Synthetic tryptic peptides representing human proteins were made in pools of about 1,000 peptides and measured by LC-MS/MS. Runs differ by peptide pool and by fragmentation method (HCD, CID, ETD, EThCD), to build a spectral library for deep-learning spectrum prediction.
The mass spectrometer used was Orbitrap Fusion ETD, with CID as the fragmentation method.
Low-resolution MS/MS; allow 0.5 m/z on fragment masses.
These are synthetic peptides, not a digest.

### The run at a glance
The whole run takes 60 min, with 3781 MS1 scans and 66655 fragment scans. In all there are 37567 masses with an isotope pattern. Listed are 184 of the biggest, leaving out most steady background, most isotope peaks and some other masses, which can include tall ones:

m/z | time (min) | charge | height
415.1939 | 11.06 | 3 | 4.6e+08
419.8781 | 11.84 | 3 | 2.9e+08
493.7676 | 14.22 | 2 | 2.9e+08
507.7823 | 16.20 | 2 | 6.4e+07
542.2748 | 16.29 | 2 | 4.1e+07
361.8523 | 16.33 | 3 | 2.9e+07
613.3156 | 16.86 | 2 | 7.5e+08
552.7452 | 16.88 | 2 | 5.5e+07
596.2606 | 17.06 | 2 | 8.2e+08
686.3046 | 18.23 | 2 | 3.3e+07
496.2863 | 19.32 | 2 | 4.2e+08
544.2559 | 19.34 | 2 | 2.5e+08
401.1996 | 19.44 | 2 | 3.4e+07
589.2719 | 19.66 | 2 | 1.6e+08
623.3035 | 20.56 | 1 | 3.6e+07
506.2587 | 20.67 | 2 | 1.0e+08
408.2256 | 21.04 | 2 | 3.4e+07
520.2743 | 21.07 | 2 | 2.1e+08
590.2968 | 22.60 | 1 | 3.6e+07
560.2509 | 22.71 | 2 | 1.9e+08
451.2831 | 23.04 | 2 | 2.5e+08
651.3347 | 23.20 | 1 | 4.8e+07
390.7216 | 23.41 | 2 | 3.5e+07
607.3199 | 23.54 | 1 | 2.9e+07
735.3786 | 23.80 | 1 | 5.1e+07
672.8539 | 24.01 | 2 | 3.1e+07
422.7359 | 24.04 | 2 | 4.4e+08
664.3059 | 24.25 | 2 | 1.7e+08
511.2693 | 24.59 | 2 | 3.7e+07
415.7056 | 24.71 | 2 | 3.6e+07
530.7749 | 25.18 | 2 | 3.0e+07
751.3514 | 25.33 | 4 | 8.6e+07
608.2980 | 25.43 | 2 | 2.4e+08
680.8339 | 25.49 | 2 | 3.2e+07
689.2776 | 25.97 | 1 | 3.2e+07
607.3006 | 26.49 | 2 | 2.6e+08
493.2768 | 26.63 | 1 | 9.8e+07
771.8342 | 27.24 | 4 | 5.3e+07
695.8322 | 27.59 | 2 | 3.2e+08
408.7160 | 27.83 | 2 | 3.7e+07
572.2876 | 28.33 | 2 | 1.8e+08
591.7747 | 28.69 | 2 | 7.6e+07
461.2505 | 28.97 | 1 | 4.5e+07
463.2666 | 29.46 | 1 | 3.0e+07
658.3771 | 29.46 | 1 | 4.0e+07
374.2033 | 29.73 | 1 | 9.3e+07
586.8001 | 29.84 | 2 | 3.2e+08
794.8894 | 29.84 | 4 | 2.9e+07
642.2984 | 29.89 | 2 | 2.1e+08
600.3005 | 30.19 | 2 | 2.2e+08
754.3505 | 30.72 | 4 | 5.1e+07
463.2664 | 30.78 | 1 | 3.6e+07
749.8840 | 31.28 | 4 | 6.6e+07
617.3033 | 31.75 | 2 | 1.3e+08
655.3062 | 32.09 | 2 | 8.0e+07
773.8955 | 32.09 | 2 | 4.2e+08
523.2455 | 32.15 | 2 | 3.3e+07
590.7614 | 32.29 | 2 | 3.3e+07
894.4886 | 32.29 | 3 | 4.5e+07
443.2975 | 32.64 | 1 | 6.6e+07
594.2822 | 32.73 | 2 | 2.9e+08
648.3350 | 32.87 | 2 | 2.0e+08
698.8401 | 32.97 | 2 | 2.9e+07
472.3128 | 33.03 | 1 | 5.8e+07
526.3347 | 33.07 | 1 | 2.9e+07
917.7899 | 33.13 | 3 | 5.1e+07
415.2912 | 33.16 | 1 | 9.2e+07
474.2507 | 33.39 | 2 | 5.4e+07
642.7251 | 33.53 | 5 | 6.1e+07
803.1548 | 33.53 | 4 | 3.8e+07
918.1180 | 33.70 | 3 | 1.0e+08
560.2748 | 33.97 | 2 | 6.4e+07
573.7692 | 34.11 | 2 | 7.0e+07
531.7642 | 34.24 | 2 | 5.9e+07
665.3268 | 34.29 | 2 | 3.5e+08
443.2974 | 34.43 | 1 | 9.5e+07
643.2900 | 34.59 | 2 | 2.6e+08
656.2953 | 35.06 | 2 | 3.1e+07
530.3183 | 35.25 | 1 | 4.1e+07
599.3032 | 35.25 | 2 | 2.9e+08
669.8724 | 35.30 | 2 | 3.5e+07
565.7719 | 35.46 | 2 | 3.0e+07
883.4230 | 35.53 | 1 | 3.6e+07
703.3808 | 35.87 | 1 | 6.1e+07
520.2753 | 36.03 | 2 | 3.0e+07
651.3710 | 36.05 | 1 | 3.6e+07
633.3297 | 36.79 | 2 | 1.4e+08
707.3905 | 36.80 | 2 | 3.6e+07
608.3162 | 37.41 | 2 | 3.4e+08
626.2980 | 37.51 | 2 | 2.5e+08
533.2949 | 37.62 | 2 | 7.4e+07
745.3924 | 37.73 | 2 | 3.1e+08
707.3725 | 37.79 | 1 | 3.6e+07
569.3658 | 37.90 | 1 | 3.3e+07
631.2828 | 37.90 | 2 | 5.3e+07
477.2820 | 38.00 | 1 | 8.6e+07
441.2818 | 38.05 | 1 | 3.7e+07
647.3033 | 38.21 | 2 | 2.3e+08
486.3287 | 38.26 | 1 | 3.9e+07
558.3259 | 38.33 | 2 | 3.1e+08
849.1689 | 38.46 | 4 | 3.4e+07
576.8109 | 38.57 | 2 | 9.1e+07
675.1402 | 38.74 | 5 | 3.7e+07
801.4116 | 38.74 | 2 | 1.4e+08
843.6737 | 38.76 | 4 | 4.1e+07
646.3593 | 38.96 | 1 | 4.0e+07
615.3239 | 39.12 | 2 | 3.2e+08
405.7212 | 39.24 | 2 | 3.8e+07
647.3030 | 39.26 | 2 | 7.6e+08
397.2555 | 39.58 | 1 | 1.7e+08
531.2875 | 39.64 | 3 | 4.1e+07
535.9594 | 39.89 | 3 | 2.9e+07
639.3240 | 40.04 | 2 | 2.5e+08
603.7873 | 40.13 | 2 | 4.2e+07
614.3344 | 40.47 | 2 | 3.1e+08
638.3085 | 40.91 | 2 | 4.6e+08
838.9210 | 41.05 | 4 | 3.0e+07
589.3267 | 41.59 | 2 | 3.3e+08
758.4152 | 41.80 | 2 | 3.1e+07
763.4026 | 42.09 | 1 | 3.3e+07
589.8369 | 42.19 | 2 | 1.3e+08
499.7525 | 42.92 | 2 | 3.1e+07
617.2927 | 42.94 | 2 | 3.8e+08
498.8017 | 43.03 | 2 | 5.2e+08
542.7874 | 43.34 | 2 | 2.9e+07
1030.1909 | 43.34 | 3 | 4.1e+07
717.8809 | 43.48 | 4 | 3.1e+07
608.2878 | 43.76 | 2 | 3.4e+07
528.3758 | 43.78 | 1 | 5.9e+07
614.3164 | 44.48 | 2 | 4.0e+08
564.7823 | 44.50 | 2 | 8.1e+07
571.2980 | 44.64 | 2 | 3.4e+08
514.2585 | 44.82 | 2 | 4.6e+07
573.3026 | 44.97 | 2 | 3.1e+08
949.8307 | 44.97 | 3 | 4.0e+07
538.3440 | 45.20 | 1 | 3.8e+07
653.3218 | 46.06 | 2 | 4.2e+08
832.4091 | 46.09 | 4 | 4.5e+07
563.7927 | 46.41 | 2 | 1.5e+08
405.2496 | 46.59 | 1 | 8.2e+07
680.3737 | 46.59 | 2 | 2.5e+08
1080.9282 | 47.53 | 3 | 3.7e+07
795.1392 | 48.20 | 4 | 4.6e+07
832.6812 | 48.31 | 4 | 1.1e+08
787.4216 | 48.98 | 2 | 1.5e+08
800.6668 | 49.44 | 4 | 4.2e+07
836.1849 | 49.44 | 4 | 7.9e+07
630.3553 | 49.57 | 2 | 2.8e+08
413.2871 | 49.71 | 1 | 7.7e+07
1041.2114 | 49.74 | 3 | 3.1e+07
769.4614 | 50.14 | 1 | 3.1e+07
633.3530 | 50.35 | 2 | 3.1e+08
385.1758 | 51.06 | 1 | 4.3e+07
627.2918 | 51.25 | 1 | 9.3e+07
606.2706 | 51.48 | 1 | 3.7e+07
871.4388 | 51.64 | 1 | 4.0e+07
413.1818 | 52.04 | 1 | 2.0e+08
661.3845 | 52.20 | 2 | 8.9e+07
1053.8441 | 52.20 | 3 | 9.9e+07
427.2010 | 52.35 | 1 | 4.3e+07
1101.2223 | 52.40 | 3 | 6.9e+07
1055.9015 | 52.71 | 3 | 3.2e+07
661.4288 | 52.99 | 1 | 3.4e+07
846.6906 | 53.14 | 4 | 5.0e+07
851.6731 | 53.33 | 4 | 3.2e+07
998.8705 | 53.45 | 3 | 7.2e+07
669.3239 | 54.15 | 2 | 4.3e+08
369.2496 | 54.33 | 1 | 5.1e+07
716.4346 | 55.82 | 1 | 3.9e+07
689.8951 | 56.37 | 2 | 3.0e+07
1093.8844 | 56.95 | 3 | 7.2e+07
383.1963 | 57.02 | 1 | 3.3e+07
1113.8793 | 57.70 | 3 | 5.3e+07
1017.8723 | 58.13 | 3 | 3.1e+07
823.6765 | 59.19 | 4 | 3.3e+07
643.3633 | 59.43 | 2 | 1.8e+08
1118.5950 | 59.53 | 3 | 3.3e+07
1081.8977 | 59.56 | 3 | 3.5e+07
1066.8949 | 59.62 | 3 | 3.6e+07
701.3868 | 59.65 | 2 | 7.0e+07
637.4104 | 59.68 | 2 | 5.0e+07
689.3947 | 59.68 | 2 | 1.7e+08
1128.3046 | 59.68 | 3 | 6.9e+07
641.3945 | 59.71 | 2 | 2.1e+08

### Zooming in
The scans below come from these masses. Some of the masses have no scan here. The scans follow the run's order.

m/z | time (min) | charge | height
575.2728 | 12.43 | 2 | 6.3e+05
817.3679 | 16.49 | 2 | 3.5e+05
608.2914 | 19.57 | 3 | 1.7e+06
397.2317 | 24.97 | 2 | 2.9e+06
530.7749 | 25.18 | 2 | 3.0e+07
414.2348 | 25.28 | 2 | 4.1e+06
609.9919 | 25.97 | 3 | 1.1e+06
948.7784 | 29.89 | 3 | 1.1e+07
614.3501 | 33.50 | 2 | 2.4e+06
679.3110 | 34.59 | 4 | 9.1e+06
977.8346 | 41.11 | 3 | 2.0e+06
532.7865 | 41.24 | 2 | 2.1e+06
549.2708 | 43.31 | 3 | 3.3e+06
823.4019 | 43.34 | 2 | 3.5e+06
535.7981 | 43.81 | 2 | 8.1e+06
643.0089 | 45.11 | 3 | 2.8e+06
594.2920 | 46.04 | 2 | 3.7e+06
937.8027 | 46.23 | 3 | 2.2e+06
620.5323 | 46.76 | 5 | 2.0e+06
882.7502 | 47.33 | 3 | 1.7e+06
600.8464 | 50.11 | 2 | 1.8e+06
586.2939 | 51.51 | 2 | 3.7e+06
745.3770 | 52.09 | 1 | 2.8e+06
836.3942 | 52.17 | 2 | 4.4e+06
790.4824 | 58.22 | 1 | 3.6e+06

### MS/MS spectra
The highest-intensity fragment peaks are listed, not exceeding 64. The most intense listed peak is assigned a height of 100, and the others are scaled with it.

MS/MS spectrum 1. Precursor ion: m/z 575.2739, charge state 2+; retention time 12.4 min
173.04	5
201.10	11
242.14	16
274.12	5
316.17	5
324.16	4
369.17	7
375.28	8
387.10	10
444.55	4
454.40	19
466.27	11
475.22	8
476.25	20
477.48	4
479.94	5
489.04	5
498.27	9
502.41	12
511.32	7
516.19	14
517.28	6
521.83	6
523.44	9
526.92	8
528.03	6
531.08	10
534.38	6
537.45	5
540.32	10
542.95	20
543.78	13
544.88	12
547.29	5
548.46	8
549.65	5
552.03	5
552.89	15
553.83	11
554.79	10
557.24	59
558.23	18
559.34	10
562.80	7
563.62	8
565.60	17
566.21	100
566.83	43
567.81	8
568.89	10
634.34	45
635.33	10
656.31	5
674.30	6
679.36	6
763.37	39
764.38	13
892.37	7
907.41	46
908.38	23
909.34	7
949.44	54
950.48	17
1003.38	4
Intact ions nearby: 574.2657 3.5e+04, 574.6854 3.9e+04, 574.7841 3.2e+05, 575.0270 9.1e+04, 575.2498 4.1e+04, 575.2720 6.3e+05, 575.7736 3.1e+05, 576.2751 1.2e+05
Assigned peaks:
- 274.12: y2
- 375.28: y3
- 476.25: y4
- 634.34: y6
- 763.37: y7
- 892.37: y8
- 949.44: y9
- 475.22: y9 2+
- 201.10: b2
- 387.10: b4
- 516.19: b5
- 674.30: b7
- 369.17: b4-H2O
- 656.31: b7-H2O
- 173.04: a2
- 566.21: p-H2O 2+
- 517.28: b5 13C
- 635.33: y6 13C
- 764.38: y7 13C
- 950.48: y9 13C
Plausible peptides: {"AEGEEGTTTVR": "99%"}

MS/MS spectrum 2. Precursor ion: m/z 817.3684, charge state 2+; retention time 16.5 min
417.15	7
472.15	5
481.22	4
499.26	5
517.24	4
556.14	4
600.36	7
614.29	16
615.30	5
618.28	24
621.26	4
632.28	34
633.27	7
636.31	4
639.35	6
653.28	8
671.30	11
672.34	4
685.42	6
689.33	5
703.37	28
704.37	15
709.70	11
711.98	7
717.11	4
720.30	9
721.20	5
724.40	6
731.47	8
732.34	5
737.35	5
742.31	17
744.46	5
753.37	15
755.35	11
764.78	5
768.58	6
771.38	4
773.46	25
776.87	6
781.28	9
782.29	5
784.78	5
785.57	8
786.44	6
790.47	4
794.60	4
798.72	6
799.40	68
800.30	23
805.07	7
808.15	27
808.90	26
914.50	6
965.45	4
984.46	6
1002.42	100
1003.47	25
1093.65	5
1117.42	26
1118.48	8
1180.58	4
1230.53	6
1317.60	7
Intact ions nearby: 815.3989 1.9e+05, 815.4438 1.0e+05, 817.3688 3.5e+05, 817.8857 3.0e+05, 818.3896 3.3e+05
Assigned peaks:
- 720.30: y7
- 1002.42: y10
- 1117.42: y11
- 1317.60: y13
- 709.70: y14 2+
- 517.24: b5
- 632.28: b6
- 914.50: b9
- 703.37: y7-NH3
- 499.26: b5-H2O
- 614.29: b6-H2O
- 808.15: p-H2O 2+
- 704.37: y7-NH3 13C
- 721.20: y7 13C
- 1003.47: y10 13C
- 1118.48: y11 13C
Plausible peptides: {"SQTSLDPGQSQEGDGK": "99%"}

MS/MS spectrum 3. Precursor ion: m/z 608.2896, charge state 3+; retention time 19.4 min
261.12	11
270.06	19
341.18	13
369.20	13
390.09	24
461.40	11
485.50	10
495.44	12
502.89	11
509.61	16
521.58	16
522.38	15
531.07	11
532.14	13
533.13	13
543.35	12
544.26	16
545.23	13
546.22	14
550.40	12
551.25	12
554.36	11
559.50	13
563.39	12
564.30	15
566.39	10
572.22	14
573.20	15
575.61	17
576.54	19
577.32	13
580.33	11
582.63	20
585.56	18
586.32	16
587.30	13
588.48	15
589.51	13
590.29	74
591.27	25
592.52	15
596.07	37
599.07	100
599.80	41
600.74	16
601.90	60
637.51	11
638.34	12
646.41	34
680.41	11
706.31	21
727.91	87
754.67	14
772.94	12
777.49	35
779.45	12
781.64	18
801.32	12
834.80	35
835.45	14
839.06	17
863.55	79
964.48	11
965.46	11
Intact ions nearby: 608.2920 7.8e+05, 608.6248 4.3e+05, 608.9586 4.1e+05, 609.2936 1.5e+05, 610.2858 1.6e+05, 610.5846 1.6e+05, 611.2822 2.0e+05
Assigned peaks:
- 261.12: y2
- 390.09: y3
- 706.31: y7
- 646.41: y12 2+
- 727.91: y13 2+
- 777.49: y14 2+
- 834.80: y15 2+
- 863.55: y16 2+
- 270.06: b3
- 369.20: b4
- 532.14: b5
- 509.61: b9 2+
- 559.50: b10 2+
- 638.34: b12 2+
- 839.06: b16 2+
Plausible peptides: {"PGDVYSQRDVTGTGENK": "99%"}

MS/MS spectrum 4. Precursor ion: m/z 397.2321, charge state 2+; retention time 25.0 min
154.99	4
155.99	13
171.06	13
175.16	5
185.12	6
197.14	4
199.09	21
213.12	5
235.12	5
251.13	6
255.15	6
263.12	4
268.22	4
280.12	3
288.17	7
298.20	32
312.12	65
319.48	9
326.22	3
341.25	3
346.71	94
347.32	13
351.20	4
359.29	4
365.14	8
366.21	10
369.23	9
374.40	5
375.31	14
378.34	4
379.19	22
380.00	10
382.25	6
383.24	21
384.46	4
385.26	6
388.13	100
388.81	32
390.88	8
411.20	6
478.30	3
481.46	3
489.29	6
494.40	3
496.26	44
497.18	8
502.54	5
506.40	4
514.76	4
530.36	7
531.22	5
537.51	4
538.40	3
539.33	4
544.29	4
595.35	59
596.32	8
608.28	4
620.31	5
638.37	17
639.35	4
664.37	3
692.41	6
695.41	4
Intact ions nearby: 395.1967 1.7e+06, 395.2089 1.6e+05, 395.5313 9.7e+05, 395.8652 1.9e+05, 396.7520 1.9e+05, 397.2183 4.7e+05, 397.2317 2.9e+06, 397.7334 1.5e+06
Assigned peaks:
- 155.99: y1
- 255.15: y2
- 383.24: y3
- 496.26: y4
- 595.35: y5
- 692.41: y6
- 346.71: y6 2+
- 199.09: b2
- 298.20: b3
- 411.20: b4
- 539.33: b5
- 638.37: b6
- 365.14: y3-H2O
- 366.21: y3-NH3
- 280.12: b3-H2O
- 620.31: b6-H2O
- 171.06: a2
- 388.13: p-H2O 2+
- 497.18: y4 13C
- 596.32: y5 13C
- 639.35: b6 13C
Plausible peptides: {"TPVLQVH": "99%"}

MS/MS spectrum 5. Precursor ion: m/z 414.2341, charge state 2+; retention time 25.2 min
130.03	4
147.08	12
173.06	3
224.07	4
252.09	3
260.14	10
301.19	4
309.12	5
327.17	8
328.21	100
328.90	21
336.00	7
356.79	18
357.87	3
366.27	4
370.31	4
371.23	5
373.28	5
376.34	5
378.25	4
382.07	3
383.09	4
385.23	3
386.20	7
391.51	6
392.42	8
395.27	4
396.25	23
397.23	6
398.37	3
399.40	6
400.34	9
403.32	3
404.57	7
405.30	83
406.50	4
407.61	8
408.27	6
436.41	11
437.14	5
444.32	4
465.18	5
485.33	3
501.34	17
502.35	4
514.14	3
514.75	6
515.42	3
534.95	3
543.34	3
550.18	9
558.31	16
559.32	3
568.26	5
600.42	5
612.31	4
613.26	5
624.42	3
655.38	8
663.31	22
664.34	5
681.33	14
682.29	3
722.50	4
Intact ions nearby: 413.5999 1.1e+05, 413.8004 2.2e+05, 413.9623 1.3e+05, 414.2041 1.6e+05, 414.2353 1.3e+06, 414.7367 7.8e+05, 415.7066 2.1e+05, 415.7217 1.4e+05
Assigned peaks:
- 147.08: y1
- 260.14: y2
- 373.28: y3
- 444.32: y4
- 501.34: y5
- 558.31: y6
- 655.38: y7
- 328.21: y7 2+
- 356.79: y8 2+
- 173.06: b2
- 327.17: b4
- 568.26: b7
- 681.33: b8
- 130.03: y1-NH3
- 252.09: b3-H2O
- 309.12: b4-H2O
- 437.14: b6-H2O
- 550.18: b7-H2O
- 663.31: b8-H2O
- 405.30: p-H2O 2+
- 502.35: y5 13C
- 559.32: y6 13C
- 664.34: b8-H2O 13C
- 682.29: b8 13C
Plausible peptides: {"DGPGGAILK": "99%"}

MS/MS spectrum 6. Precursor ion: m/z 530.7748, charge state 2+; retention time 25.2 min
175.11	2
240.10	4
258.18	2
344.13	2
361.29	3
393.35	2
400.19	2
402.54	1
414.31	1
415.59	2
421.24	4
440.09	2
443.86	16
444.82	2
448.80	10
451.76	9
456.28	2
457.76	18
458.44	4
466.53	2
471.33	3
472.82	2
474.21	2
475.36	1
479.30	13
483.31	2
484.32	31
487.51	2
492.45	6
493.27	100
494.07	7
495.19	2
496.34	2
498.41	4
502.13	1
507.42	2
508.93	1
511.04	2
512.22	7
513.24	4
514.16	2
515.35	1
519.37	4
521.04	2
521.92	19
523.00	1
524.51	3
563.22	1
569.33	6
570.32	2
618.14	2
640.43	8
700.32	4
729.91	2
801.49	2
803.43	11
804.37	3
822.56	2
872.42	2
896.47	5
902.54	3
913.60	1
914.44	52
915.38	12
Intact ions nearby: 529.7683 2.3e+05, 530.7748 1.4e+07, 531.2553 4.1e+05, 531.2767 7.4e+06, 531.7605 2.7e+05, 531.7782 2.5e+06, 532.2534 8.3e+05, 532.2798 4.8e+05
Assigned peaks:
- 361.29: y4
- 498.41: y5
- 569.33: y6
- 640.43: y7
- 803.43: y8
- 902.54: y9
- 451.76: y9 2+
- 421.24: b4
- 700.32: b7
- 801.49: b8
- 914.44: b9
- 457.76: b9 2+
- 493.27: b10 2+
- 240.10: b3-H2O
- 474.21: b5-H2O
- 896.47: b9-H2O
- 448.80: b9-H2O 2+
- 484.32: b10-H2O 2+
- 521.92: p-H2O 2+
- 570.32: y6 13C
- 804.37: y8 13C
- 915.38: b9 13C
Plausible peptides: {"ASVYAAHTLAG": "99%"}

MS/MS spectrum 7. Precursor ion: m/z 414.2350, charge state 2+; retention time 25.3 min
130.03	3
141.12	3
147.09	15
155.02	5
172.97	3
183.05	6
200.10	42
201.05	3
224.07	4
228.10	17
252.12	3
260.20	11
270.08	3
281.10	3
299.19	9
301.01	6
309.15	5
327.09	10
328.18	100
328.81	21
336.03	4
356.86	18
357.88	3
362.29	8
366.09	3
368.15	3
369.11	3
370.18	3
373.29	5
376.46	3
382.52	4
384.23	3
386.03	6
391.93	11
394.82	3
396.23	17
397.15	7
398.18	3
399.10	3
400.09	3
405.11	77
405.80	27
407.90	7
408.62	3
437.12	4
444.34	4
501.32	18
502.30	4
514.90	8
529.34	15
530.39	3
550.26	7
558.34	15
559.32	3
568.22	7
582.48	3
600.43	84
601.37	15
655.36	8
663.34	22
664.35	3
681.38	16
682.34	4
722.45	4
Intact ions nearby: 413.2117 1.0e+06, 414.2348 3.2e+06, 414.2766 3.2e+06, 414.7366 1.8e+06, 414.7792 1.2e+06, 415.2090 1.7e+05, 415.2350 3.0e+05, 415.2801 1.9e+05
The same precursor as scan 5 and at about the same time. Recurring here: scan 5's y2, y3, y4, y5, y6, y7, y7 2+ and y8 2+.
Assigned peaks:
- 147.09: y1
- 260.20: y2
- 373.29: y3
- 444.34: y4
- 501.32: y5
- 558.34: y6
- 655.36: y7
- 328.18: y7 2+
- 356.86: y8 2+
- 172.97: b2
- 270.08: b3
- 327.09: b4
- 384.23: b5
- 568.22: b7
- 681.38: b8
- 130.03: y1-NH3
- 155.02: b2-H2O
- 252.12: b3-H2O
- 309.15: b4-H2O
- 366.09: b5-H2O
- 437.12: b6-H2O
- 550.26: b7-H2O
- 663.34: b8-H2O
- 405.11: p-H2O 2+
- 502.30: y5 13C
- 559.32: y6 13C
- 664.35: b8-H2O 13C
- 682.34: b8 13C
Plausible peptides: {"DGPGGAILK": "99%"}

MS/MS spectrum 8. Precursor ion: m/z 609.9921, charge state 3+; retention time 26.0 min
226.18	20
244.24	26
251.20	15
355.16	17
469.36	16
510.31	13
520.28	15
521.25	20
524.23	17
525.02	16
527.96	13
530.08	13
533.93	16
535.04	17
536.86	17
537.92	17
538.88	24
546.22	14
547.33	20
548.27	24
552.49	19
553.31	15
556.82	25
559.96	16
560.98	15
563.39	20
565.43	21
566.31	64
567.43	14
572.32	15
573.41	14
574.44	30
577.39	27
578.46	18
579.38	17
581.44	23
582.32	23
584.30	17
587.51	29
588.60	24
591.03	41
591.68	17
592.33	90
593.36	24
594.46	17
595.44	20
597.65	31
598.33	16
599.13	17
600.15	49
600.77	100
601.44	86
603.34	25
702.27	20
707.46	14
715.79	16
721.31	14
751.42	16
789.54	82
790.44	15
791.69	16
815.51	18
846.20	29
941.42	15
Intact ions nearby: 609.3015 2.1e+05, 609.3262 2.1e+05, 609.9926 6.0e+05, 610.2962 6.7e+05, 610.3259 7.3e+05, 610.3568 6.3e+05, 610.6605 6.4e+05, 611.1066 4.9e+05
Assigned peaks:
- 587.51: y5
- 702.27: y6
- 815.51: y7
- 536.86: y9 2+
- 601.44: y10 2+
- 715.79: y12 2+
- 789.54: y13 2+
- 846.20: y14 2+
- 251.20: b2
- 592.33: y10-H2O 2+
Plausible peptides: {"HIFQTEEKIDNQVVK": "99%"}

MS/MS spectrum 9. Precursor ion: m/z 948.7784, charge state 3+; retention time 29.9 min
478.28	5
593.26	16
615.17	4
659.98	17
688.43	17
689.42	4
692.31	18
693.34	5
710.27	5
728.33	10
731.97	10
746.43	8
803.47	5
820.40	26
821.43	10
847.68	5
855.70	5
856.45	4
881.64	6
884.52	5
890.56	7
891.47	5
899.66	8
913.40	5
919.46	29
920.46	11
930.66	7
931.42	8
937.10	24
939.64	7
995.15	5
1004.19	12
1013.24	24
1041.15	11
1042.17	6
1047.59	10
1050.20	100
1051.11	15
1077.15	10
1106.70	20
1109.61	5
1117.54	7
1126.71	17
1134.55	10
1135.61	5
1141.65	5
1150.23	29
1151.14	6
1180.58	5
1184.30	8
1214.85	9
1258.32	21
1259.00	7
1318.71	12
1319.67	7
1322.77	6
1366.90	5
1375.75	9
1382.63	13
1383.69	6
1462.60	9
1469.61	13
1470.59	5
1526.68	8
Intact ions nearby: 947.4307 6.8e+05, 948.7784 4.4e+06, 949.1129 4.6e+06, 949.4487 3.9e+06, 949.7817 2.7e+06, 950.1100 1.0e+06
Assigned peaks:
- 478.28: y4
- 593.26: y5
- 692.31: y6
- 820.40: y7
- 919.46: y8
- 1047.59: y9
- 1134.55: y10
- 1318.71: y12
- 659.98: y12 2+
- 1375.75: y13
- 688.43: y13 2+
- 1462.60: y14
- 731.97: y14 2+
- 937.10: y17 2+
- 1050.20: y19 2+
- 1106.70: y20 2+
- 1150.23: y21 2+
- 1214.85: y22 2+
- 1258.32: y23 2+
- 1322.77: y24 2+
- 746.43: b7
- 1109.61: b10
- 1382.63: b12
- 1469.61: b13
- 1526.68: b14
- 1013.24: b19 2+
- 1077.15: b20 2+
- 1126.71: b21 2+
- 1184.30: b22 2+
- 1041.15: y19-H2O 2+
- 615.17: b6-H2O
- 728.33: b7-H2O
- 890.56: b17-H2O 2+
- 1004.19: b19-H2O 2+
- 693.34: y6 13C
- 821.43: y7 13C
- 920.46: y8 13C
- 1135.61: y10 13C
- 1319.67: y12 13C
- 1383.69: b12 13C
- 1470.59: b13 13C
Plausible peptides: {"LSESESLPEHC(+57.02)LSGPSSQVQVDTTEK": "99%"}

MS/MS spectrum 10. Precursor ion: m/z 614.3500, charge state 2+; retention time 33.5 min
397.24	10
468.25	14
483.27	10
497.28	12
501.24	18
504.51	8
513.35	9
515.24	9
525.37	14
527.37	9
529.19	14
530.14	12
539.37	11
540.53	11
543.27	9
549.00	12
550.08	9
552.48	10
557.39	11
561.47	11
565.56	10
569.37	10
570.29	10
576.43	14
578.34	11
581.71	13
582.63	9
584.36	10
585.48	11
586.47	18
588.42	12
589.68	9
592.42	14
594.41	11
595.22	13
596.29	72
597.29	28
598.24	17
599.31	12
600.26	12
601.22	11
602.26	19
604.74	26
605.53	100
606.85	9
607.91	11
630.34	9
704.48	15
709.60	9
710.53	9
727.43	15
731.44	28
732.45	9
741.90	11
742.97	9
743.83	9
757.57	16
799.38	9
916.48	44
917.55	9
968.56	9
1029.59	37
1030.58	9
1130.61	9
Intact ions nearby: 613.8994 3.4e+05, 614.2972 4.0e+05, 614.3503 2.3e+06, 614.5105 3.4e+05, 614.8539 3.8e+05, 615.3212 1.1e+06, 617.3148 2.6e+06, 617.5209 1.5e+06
Assigned peaks:
- 501.24: y4
- 630.34: y5
- 731.44: y6
- 916.48: y8
- 1029.59: y9
- 1130.61: y10
- 497.28: b5
- 727.43: b7
- 968.56: b9
- 605.53: p-H2O 2+
- 732.45: y6 13C
- 917.55: y8 13C
- 1030.58: y9 13C
Plausible peptides: {"PTLGQTELQLK": "99%"}

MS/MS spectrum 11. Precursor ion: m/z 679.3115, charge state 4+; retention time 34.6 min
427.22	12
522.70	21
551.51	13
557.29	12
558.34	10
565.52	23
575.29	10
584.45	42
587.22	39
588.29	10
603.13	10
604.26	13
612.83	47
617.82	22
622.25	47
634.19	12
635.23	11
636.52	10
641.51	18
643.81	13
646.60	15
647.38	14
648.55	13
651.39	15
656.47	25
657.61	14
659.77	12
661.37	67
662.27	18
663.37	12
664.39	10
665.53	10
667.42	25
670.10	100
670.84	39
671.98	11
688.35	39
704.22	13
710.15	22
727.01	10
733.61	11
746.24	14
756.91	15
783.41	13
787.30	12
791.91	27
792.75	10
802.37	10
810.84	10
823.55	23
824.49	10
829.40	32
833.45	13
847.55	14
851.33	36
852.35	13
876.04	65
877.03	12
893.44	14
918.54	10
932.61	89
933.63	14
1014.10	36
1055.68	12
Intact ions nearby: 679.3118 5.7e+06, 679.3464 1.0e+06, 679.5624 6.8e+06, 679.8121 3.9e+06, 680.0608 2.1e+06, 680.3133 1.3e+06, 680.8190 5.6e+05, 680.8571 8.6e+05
Assigned peaks:
- 427.22: y4
- 587.22: y5
- 851.33: y7
- 756.91: y13 2+
- 893.44: y16 2+
- 829.40: y22 3+
- 551.51: b10 2+
- 783.41: b14 2+
- 847.55: b15 2+
- 876.04: b16 2+
- 584.45: b16 3+
- 932.61: b17 2+
- 622.25: b17 3+
- 1014.10: b18 2+
- 661.37: b12-H2O 2+
- 688.35: y6 or y12 2+
- 588.29: y5 13C
- 852.35: y7 13C
Plausible peptides: {"DILHLAEHDGTHPEQGLYTC(+57.02)AAEH": "99%"}

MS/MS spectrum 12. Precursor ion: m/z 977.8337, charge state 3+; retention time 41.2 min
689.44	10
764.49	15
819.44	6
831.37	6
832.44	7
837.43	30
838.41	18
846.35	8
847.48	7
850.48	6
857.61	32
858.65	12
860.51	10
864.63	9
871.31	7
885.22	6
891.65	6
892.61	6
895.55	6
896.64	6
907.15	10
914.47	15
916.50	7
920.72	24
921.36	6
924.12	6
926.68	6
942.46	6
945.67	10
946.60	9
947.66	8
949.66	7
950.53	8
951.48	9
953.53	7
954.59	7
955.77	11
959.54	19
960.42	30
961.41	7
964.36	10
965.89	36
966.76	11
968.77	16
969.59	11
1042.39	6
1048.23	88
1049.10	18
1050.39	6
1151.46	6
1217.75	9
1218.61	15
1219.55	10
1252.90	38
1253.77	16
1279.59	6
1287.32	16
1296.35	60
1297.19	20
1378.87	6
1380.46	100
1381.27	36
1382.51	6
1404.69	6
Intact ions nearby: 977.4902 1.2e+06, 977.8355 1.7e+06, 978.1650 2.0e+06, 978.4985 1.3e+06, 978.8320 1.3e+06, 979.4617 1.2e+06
Assigned peaks:
- 837.43: y9
- 1218.61: y13
- 1404.69: y14
- 895.55: b9
- 764.49: b14 2+
- 857.61: b15 2+
- 1048.23: b19 2+
- 1252.90: b23 2+
- 1296.35: b24 2+
- 864.63: b24 3+
- 819.44: y9-H2O
- 1287.32: b24-H2O 2+
- 920.72: y26 3+ or b26 3+
- 1380.46: y26 2+ or b26 2+
- 838.41: y9 13C
- 1219.55: y13 13C
Plausible peptides: {"TALSNSPHSRYLAEWPQGVPQLASPAPG": "90%"}

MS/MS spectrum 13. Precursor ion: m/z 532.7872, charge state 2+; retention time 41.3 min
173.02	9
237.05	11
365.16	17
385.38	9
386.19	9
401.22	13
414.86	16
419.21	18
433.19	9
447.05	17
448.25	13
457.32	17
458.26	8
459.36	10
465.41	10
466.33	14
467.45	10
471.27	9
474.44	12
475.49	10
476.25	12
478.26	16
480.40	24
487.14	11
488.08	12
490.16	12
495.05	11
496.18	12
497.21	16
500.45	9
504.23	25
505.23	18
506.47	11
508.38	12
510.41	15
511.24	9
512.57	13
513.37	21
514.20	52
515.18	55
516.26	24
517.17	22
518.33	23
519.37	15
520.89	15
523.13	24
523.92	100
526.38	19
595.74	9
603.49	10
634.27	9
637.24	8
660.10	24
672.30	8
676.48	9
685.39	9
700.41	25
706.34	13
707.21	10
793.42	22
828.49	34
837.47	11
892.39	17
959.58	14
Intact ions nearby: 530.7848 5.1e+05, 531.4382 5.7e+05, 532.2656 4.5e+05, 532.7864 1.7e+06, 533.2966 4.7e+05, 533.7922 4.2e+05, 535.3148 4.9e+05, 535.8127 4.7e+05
Assigned peaks:
- 237.05: y2
- 365.16: y3
- 478.26: y4
- 706.34: y6
- 793.42: y7
- 892.39: y8
- 173.02: b2
- 700.41: b7
- 828.49: b8
- 959.58: b9
- 523.92: p-H2O 2+
Plausible peptides: {"TAVSDILKMS": "99%"}

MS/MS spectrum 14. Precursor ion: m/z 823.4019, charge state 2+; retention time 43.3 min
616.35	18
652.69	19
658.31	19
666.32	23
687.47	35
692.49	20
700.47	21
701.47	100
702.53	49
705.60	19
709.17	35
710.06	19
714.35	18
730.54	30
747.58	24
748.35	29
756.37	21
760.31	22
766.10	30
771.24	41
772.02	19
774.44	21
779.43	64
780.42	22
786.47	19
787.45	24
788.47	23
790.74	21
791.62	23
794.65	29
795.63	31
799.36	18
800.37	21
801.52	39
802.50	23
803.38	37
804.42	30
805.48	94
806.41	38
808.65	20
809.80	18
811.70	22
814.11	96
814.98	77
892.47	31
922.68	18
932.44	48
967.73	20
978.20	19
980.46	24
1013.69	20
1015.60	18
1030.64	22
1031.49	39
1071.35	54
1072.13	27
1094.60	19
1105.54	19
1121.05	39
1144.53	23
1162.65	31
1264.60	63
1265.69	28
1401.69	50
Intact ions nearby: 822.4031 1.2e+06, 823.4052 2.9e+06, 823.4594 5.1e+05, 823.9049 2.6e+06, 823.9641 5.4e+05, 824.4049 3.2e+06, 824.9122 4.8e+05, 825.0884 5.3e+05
Assigned peaks:
- 666.32: y6
- 803.38: y7
- 932.44: y8
- 1031.49: y9
- 1144.53: y10
- 766.10: y13 2+
- 714.35: b6
- 980.46: b8
- 1094.60: b9
- 1264.60: b11
- 1401.69: b12
- 701.47: b12 2+
- 814.11: p-H2O 2+
- 1265.69: b11 13C
Plausible peptides: {"DILC(+57.02)LVEHNGIHPE": "99%"}

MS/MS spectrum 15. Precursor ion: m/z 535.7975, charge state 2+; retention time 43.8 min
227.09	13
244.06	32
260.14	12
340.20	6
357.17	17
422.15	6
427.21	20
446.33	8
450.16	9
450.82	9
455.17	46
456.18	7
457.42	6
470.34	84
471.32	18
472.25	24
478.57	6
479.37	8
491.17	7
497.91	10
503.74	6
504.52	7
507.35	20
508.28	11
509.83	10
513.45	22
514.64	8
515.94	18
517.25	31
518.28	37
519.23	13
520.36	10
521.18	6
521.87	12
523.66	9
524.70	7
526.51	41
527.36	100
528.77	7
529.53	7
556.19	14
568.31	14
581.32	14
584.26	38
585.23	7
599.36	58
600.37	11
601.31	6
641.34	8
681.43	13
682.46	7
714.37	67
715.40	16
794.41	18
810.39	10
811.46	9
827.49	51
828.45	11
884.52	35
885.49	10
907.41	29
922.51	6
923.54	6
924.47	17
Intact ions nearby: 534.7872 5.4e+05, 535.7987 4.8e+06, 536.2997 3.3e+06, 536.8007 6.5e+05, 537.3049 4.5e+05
Assigned peaks:
- 260.14: y2
- 470.34: y4
- 599.36: y5
- 714.37: y6
- 827.49: y7
- 884.52: y8
- 244.06: b2
- 357.17: b3
- 472.25: b4
- 924.47: b8
- 581.32: y5-H2O
- 340.20: b3-NH3
- 526.51: p-H2O 2+
- 471.32: y4 13C
- 600.37: y5 13C
- 715.40: y6 13C
- 828.45: y7 13C
- 885.49: y8 13C
Plausible peptides: {"WGLDEPLLK": "99%"}

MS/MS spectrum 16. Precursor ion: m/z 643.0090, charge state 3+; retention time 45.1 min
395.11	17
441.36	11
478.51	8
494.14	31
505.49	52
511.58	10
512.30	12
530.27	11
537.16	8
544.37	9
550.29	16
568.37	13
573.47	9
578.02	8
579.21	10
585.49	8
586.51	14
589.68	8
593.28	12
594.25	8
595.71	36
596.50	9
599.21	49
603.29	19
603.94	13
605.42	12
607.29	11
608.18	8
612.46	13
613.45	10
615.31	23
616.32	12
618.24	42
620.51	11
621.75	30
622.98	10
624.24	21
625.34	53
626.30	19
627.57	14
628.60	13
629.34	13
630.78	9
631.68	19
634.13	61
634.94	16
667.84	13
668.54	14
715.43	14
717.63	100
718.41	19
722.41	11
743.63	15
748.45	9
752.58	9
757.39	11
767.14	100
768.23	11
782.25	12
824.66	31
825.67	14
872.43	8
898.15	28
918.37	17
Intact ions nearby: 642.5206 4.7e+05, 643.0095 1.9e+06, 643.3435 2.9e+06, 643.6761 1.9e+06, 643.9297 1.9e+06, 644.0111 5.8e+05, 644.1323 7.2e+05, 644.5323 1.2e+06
Assigned peaks:
- 395.11: y4
- 494.14: y5
- 593.28: y6
- 722.41: y7
- 918.37: y9
- 441.36: b8 2+
- 505.49: b10 2+
- 603.29: b12 2+
- 667.84: b13 2+
- 717.63: b14 2+
- 767.14: b15 2+
- 824.66: b16 2+
- 898.15: b17 2+
- 599.21: b17 3+
- 618.24: b18 3+
Plausible peptides: {"HLLHLPGLGAPVEVVDM(+15.99)GG": "99%"}

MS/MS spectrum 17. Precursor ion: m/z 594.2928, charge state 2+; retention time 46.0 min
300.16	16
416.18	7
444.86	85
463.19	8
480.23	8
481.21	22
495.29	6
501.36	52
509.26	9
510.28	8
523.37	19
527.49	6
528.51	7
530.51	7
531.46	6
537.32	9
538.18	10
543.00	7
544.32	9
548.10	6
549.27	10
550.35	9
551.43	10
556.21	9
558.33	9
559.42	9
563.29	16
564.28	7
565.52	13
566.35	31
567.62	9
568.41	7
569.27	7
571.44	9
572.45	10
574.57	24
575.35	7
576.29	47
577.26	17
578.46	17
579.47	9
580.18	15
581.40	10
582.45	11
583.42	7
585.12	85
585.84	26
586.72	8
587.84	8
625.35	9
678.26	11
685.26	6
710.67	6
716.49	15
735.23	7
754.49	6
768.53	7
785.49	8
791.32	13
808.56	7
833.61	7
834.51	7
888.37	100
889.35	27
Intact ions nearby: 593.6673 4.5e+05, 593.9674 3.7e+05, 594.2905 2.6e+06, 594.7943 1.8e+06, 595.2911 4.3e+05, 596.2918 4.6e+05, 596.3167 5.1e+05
Assigned peaks:
- 416.18: y3
- 563.29: y4
- 678.26: y5
- 791.32: y6
- 888.37: y7
- 444.86: y7 2+
- 501.36: y8 2+
- 300.16: b3
- 510.28: b5
- 625.35: b6
- 754.49: b7-H2O
- 585.12: p-H2O 2+
- 564.28: y4 13C
- 889.35: y7 13C
Plausible peptides: {"ADLPLDFHIM(+15.99)": "98%"}

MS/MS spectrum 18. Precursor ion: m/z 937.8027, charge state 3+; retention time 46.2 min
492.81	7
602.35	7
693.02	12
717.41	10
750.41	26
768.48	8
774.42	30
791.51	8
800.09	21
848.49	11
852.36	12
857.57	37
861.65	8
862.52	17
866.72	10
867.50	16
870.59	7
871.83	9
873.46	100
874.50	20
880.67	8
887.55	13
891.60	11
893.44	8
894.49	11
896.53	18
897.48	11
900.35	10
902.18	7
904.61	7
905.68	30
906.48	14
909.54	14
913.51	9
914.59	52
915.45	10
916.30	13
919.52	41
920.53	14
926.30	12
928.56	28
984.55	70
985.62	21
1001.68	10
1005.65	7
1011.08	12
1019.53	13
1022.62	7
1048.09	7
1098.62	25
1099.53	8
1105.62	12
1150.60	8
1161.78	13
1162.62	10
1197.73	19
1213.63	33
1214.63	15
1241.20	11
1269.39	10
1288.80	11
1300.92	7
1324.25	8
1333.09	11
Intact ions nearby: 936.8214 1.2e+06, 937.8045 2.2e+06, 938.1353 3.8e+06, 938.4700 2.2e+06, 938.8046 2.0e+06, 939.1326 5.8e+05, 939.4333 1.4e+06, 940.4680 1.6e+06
Assigned peaks:
- 602.35: y6
- 717.41: y7
- 774.42: y8
- 887.55: y9
- 984.55: y10
- 1098.62: y11
- 1213.63: y12
- 1022.62: y20 2+
- 768.48: b7
- 896.53: b8
- 693.02: b13 2+
- 800.09: b15 2+
- 857.57: b16 2+
- 914.59: b17 2+
- 1019.53: b19 2+
- 1048.09: b20 2+
- 1105.62: b21 2+
- 1197.73: b23 2+
- 1241.20: b24 2+
- 1333.09: b26 2+
- 870.59: y9-NH3
- 848.49: b16-H2O 2+
- 1288.80: b25-H2O 2+
- 1324.25: b26-H2O 2+
- 750.41: b7-H2O or b14 2+
- 905.68: y26 3+ or b17-H2O 2+
- 897.48: b8 13C
- 985.62: y10 13C
- 1099.53: y11 13C
- 1214.63: y12 13C
Plausible peptides: {"PLYTGHVQSTNADDVDNPLGDIASLAK": "99%"}

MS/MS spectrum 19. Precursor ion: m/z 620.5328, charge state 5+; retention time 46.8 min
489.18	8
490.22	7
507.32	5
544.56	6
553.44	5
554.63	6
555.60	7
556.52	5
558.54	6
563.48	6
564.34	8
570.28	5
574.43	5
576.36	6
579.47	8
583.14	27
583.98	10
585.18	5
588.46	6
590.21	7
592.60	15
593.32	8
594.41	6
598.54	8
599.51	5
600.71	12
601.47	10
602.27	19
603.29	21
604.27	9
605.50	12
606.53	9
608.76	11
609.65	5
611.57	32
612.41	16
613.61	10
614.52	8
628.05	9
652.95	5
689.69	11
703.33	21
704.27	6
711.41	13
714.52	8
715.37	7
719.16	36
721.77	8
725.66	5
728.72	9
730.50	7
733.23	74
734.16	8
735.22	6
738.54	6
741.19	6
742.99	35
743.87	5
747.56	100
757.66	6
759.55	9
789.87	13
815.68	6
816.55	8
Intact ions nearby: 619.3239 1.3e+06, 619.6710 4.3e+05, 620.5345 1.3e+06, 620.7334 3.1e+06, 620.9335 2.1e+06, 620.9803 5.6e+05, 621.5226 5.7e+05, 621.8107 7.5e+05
Assigned peaks: -
Plausible peptides: unassigned

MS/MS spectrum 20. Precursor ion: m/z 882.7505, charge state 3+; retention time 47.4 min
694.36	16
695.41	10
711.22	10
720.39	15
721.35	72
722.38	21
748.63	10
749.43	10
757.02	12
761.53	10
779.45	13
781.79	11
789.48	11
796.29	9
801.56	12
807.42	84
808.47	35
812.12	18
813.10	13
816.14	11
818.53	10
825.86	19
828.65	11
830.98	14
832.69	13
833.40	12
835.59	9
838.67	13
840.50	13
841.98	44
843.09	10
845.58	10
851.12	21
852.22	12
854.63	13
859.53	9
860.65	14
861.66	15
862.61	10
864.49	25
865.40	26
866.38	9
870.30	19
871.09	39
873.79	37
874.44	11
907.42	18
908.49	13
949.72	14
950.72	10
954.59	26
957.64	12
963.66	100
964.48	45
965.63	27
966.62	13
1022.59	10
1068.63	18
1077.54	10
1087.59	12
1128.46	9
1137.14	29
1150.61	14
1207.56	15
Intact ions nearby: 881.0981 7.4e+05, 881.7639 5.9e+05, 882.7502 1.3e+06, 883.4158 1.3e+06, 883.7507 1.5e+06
Assigned peaks:
- 721.35: y7
- 907.42: y8
- 964.48: y9
- 1150.61: y10
- 1207.56: y11
- 789.48: y15 2+
- 720.39: b14 2+
- 841.98: b16 2+
- 963.66: b18 2+
- 1068.63: b20 2+
- 1137.14: b21 2+
- 722.38: y7 13C
- 908.49: y8 13C
- 965.63: y9 13C
Plausible peptides: {"DTEGPRQGDLEAGLGWGWPLHPGSN": "90%"}

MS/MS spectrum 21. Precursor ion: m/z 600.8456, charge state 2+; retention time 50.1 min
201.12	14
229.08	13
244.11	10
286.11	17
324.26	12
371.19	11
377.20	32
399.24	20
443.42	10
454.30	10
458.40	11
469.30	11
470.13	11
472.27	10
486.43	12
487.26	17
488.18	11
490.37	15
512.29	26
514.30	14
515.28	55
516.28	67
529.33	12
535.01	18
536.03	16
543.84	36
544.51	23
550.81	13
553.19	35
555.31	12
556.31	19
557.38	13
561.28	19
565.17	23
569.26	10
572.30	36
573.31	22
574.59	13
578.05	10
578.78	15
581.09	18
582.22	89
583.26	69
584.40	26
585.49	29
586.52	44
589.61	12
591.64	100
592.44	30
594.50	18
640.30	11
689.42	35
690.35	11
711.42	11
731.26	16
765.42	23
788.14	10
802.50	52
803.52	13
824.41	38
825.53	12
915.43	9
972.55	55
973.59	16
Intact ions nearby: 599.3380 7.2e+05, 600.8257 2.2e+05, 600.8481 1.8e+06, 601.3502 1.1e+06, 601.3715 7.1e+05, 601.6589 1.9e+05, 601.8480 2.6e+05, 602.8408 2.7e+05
Assigned peaks:
- 377.20: y3
- 490.37: y4
- 561.28: y5
- 689.42: y6
- 802.50: y7
- 915.43: y8
- 458.40: y8 2+
- 972.55: y9
- 229.08: b2
- 286.11: b3
- 399.24: b4
- 512.29: b5
- 640.30: b6
- 711.42: b7
- 824.41: b8
- 472.27: y4-H2O
- 201.12: a2
- 371.19: a4
- 591.64: p-H2O 2+
- 690.35: y6 13C
- 803.52: y7 13C
- 825.53: b8 13C
- 973.59: y9 13C
Plausible peptides: {"DIGLLQALTEK": "99%"}

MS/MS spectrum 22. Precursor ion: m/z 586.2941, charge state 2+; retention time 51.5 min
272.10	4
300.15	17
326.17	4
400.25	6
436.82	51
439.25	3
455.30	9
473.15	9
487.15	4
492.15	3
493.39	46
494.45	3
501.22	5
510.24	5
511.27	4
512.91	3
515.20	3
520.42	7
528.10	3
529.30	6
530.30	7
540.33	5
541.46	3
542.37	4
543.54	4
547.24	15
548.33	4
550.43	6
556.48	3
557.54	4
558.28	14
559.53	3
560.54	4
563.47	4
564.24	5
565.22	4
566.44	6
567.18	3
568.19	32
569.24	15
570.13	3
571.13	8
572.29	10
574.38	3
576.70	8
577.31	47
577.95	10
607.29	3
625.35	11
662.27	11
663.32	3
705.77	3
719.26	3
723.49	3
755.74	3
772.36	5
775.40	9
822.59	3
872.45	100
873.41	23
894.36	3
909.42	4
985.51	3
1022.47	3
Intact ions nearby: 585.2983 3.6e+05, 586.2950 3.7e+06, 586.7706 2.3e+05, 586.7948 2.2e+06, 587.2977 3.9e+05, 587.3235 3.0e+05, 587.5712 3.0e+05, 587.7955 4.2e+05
Compared with scan 17, the neutral mass is about 16.00 Da lighter. Recurring here: that scan's b3, b5 and b6. Shifted by that mass: scan 17's y3 to 400.25, y4 to 547.24, y5 to 662.27, y6 to 775.40, y7 to 872.45.
Assigned peaks:
- 400.25: y3
- 547.24: y4
- 662.27: y5
- 775.40: y6
- 872.45: y7
- 436.82: y7 2+
- 985.51: y8
- 493.39: y8 2+
- 300.15: b3
- 510.24: b5
- 625.35: b6
- 772.36: b7
- 909.42: b8
- 455.30: b8 2+
- 1022.47: b9
- 529.30: y4-H2O
- 607.29: b6-H2O
- 272.10: a3
- 577.31: p-H2O 2+
- 548.33: y4 13C
- 663.32: y5 13C
- 873.41: y7 13C
Plausible peptides: {"ADLPLDFHIM": "99%"}

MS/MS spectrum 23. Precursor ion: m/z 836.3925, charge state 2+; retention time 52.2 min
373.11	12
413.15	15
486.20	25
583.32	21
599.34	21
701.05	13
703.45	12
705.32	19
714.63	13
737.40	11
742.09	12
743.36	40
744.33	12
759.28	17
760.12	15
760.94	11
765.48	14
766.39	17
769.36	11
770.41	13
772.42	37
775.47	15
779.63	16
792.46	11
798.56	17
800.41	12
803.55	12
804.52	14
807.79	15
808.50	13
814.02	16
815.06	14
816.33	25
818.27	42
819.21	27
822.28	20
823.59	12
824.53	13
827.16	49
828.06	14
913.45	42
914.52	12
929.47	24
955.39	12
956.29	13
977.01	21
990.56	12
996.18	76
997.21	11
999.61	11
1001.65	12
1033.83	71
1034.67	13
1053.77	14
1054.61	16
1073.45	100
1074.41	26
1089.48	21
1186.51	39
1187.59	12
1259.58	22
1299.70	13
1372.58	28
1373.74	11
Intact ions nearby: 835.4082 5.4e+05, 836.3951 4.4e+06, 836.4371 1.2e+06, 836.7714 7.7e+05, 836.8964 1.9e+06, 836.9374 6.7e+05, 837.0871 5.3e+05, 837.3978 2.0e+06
Assigned peaks:
- 413.15: y4
- 583.32: y6
- 743.36: y7
- 913.45: y9
- 1073.45: y10
- 1186.51: y11
- 1299.70: y12
- 373.11: b3
- 486.20: b4
- 599.34: b5
- 759.28: b6
- 816.33: b7
- 929.47: b8
- 1089.48: b9
- 1259.58: b11
- 1372.58: b12
- 827.16: p-H2O 2+
- 744.33: y7 13C
- 914.52: y9 13C
- 1074.41: y10 13C
- 1187.59: y11 13C
- 1373.74: b12 13C
Plausible peptides: {"DQELIC(+57.02)GLC(+57.02)GLLGSH": "99%"}

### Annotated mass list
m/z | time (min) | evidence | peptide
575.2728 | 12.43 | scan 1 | AEGEEGTTTVR
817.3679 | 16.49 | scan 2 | SQTSLDPGQSQEGDGK
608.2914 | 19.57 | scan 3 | PGDVYSQRDVTGTGENK
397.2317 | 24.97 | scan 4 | TPVLQVH
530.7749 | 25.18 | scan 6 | ASVYAAHTLAG
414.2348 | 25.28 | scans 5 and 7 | DGPGGAILK
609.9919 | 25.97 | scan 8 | HIFQTEEKIDNQVVK
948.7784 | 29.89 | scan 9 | LSESESLPEHC(+57.02)LSGPSSQVQVDTTEK
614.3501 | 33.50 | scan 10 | PTLGQTELQLK
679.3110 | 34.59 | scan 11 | DILHLAEHDGTHPEQGLYTC(+57.02)AAEH
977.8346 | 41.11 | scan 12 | TALSNSPHSRYLAEWPQGVPQLASPAPG
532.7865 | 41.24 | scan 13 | TAVSDILKMS
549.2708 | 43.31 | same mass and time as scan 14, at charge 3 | DILC(+57.02)LVEHNGIHPE
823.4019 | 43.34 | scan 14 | DILC(+57.02)LVEHNGIHPE
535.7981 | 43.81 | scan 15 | WGLDEPLLK
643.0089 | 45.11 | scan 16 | HLLHLPGLGAPVEVVDM(+15.99)GG
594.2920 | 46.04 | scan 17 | ADLPLDFHIM(+15.99)
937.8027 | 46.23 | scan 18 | PLYTGHVQSTNADDVDNPLGDIASLAK
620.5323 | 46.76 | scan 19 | unknown
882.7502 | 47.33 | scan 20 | DTEGPRQGDLEAGLGWGWPLHPGSN
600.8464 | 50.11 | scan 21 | DIGLLQALTEK
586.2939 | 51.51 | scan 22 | ADLPLDFHIM
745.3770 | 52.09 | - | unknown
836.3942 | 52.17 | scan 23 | DQELIC(+57.02)GLC(+57.02)GLLGSH
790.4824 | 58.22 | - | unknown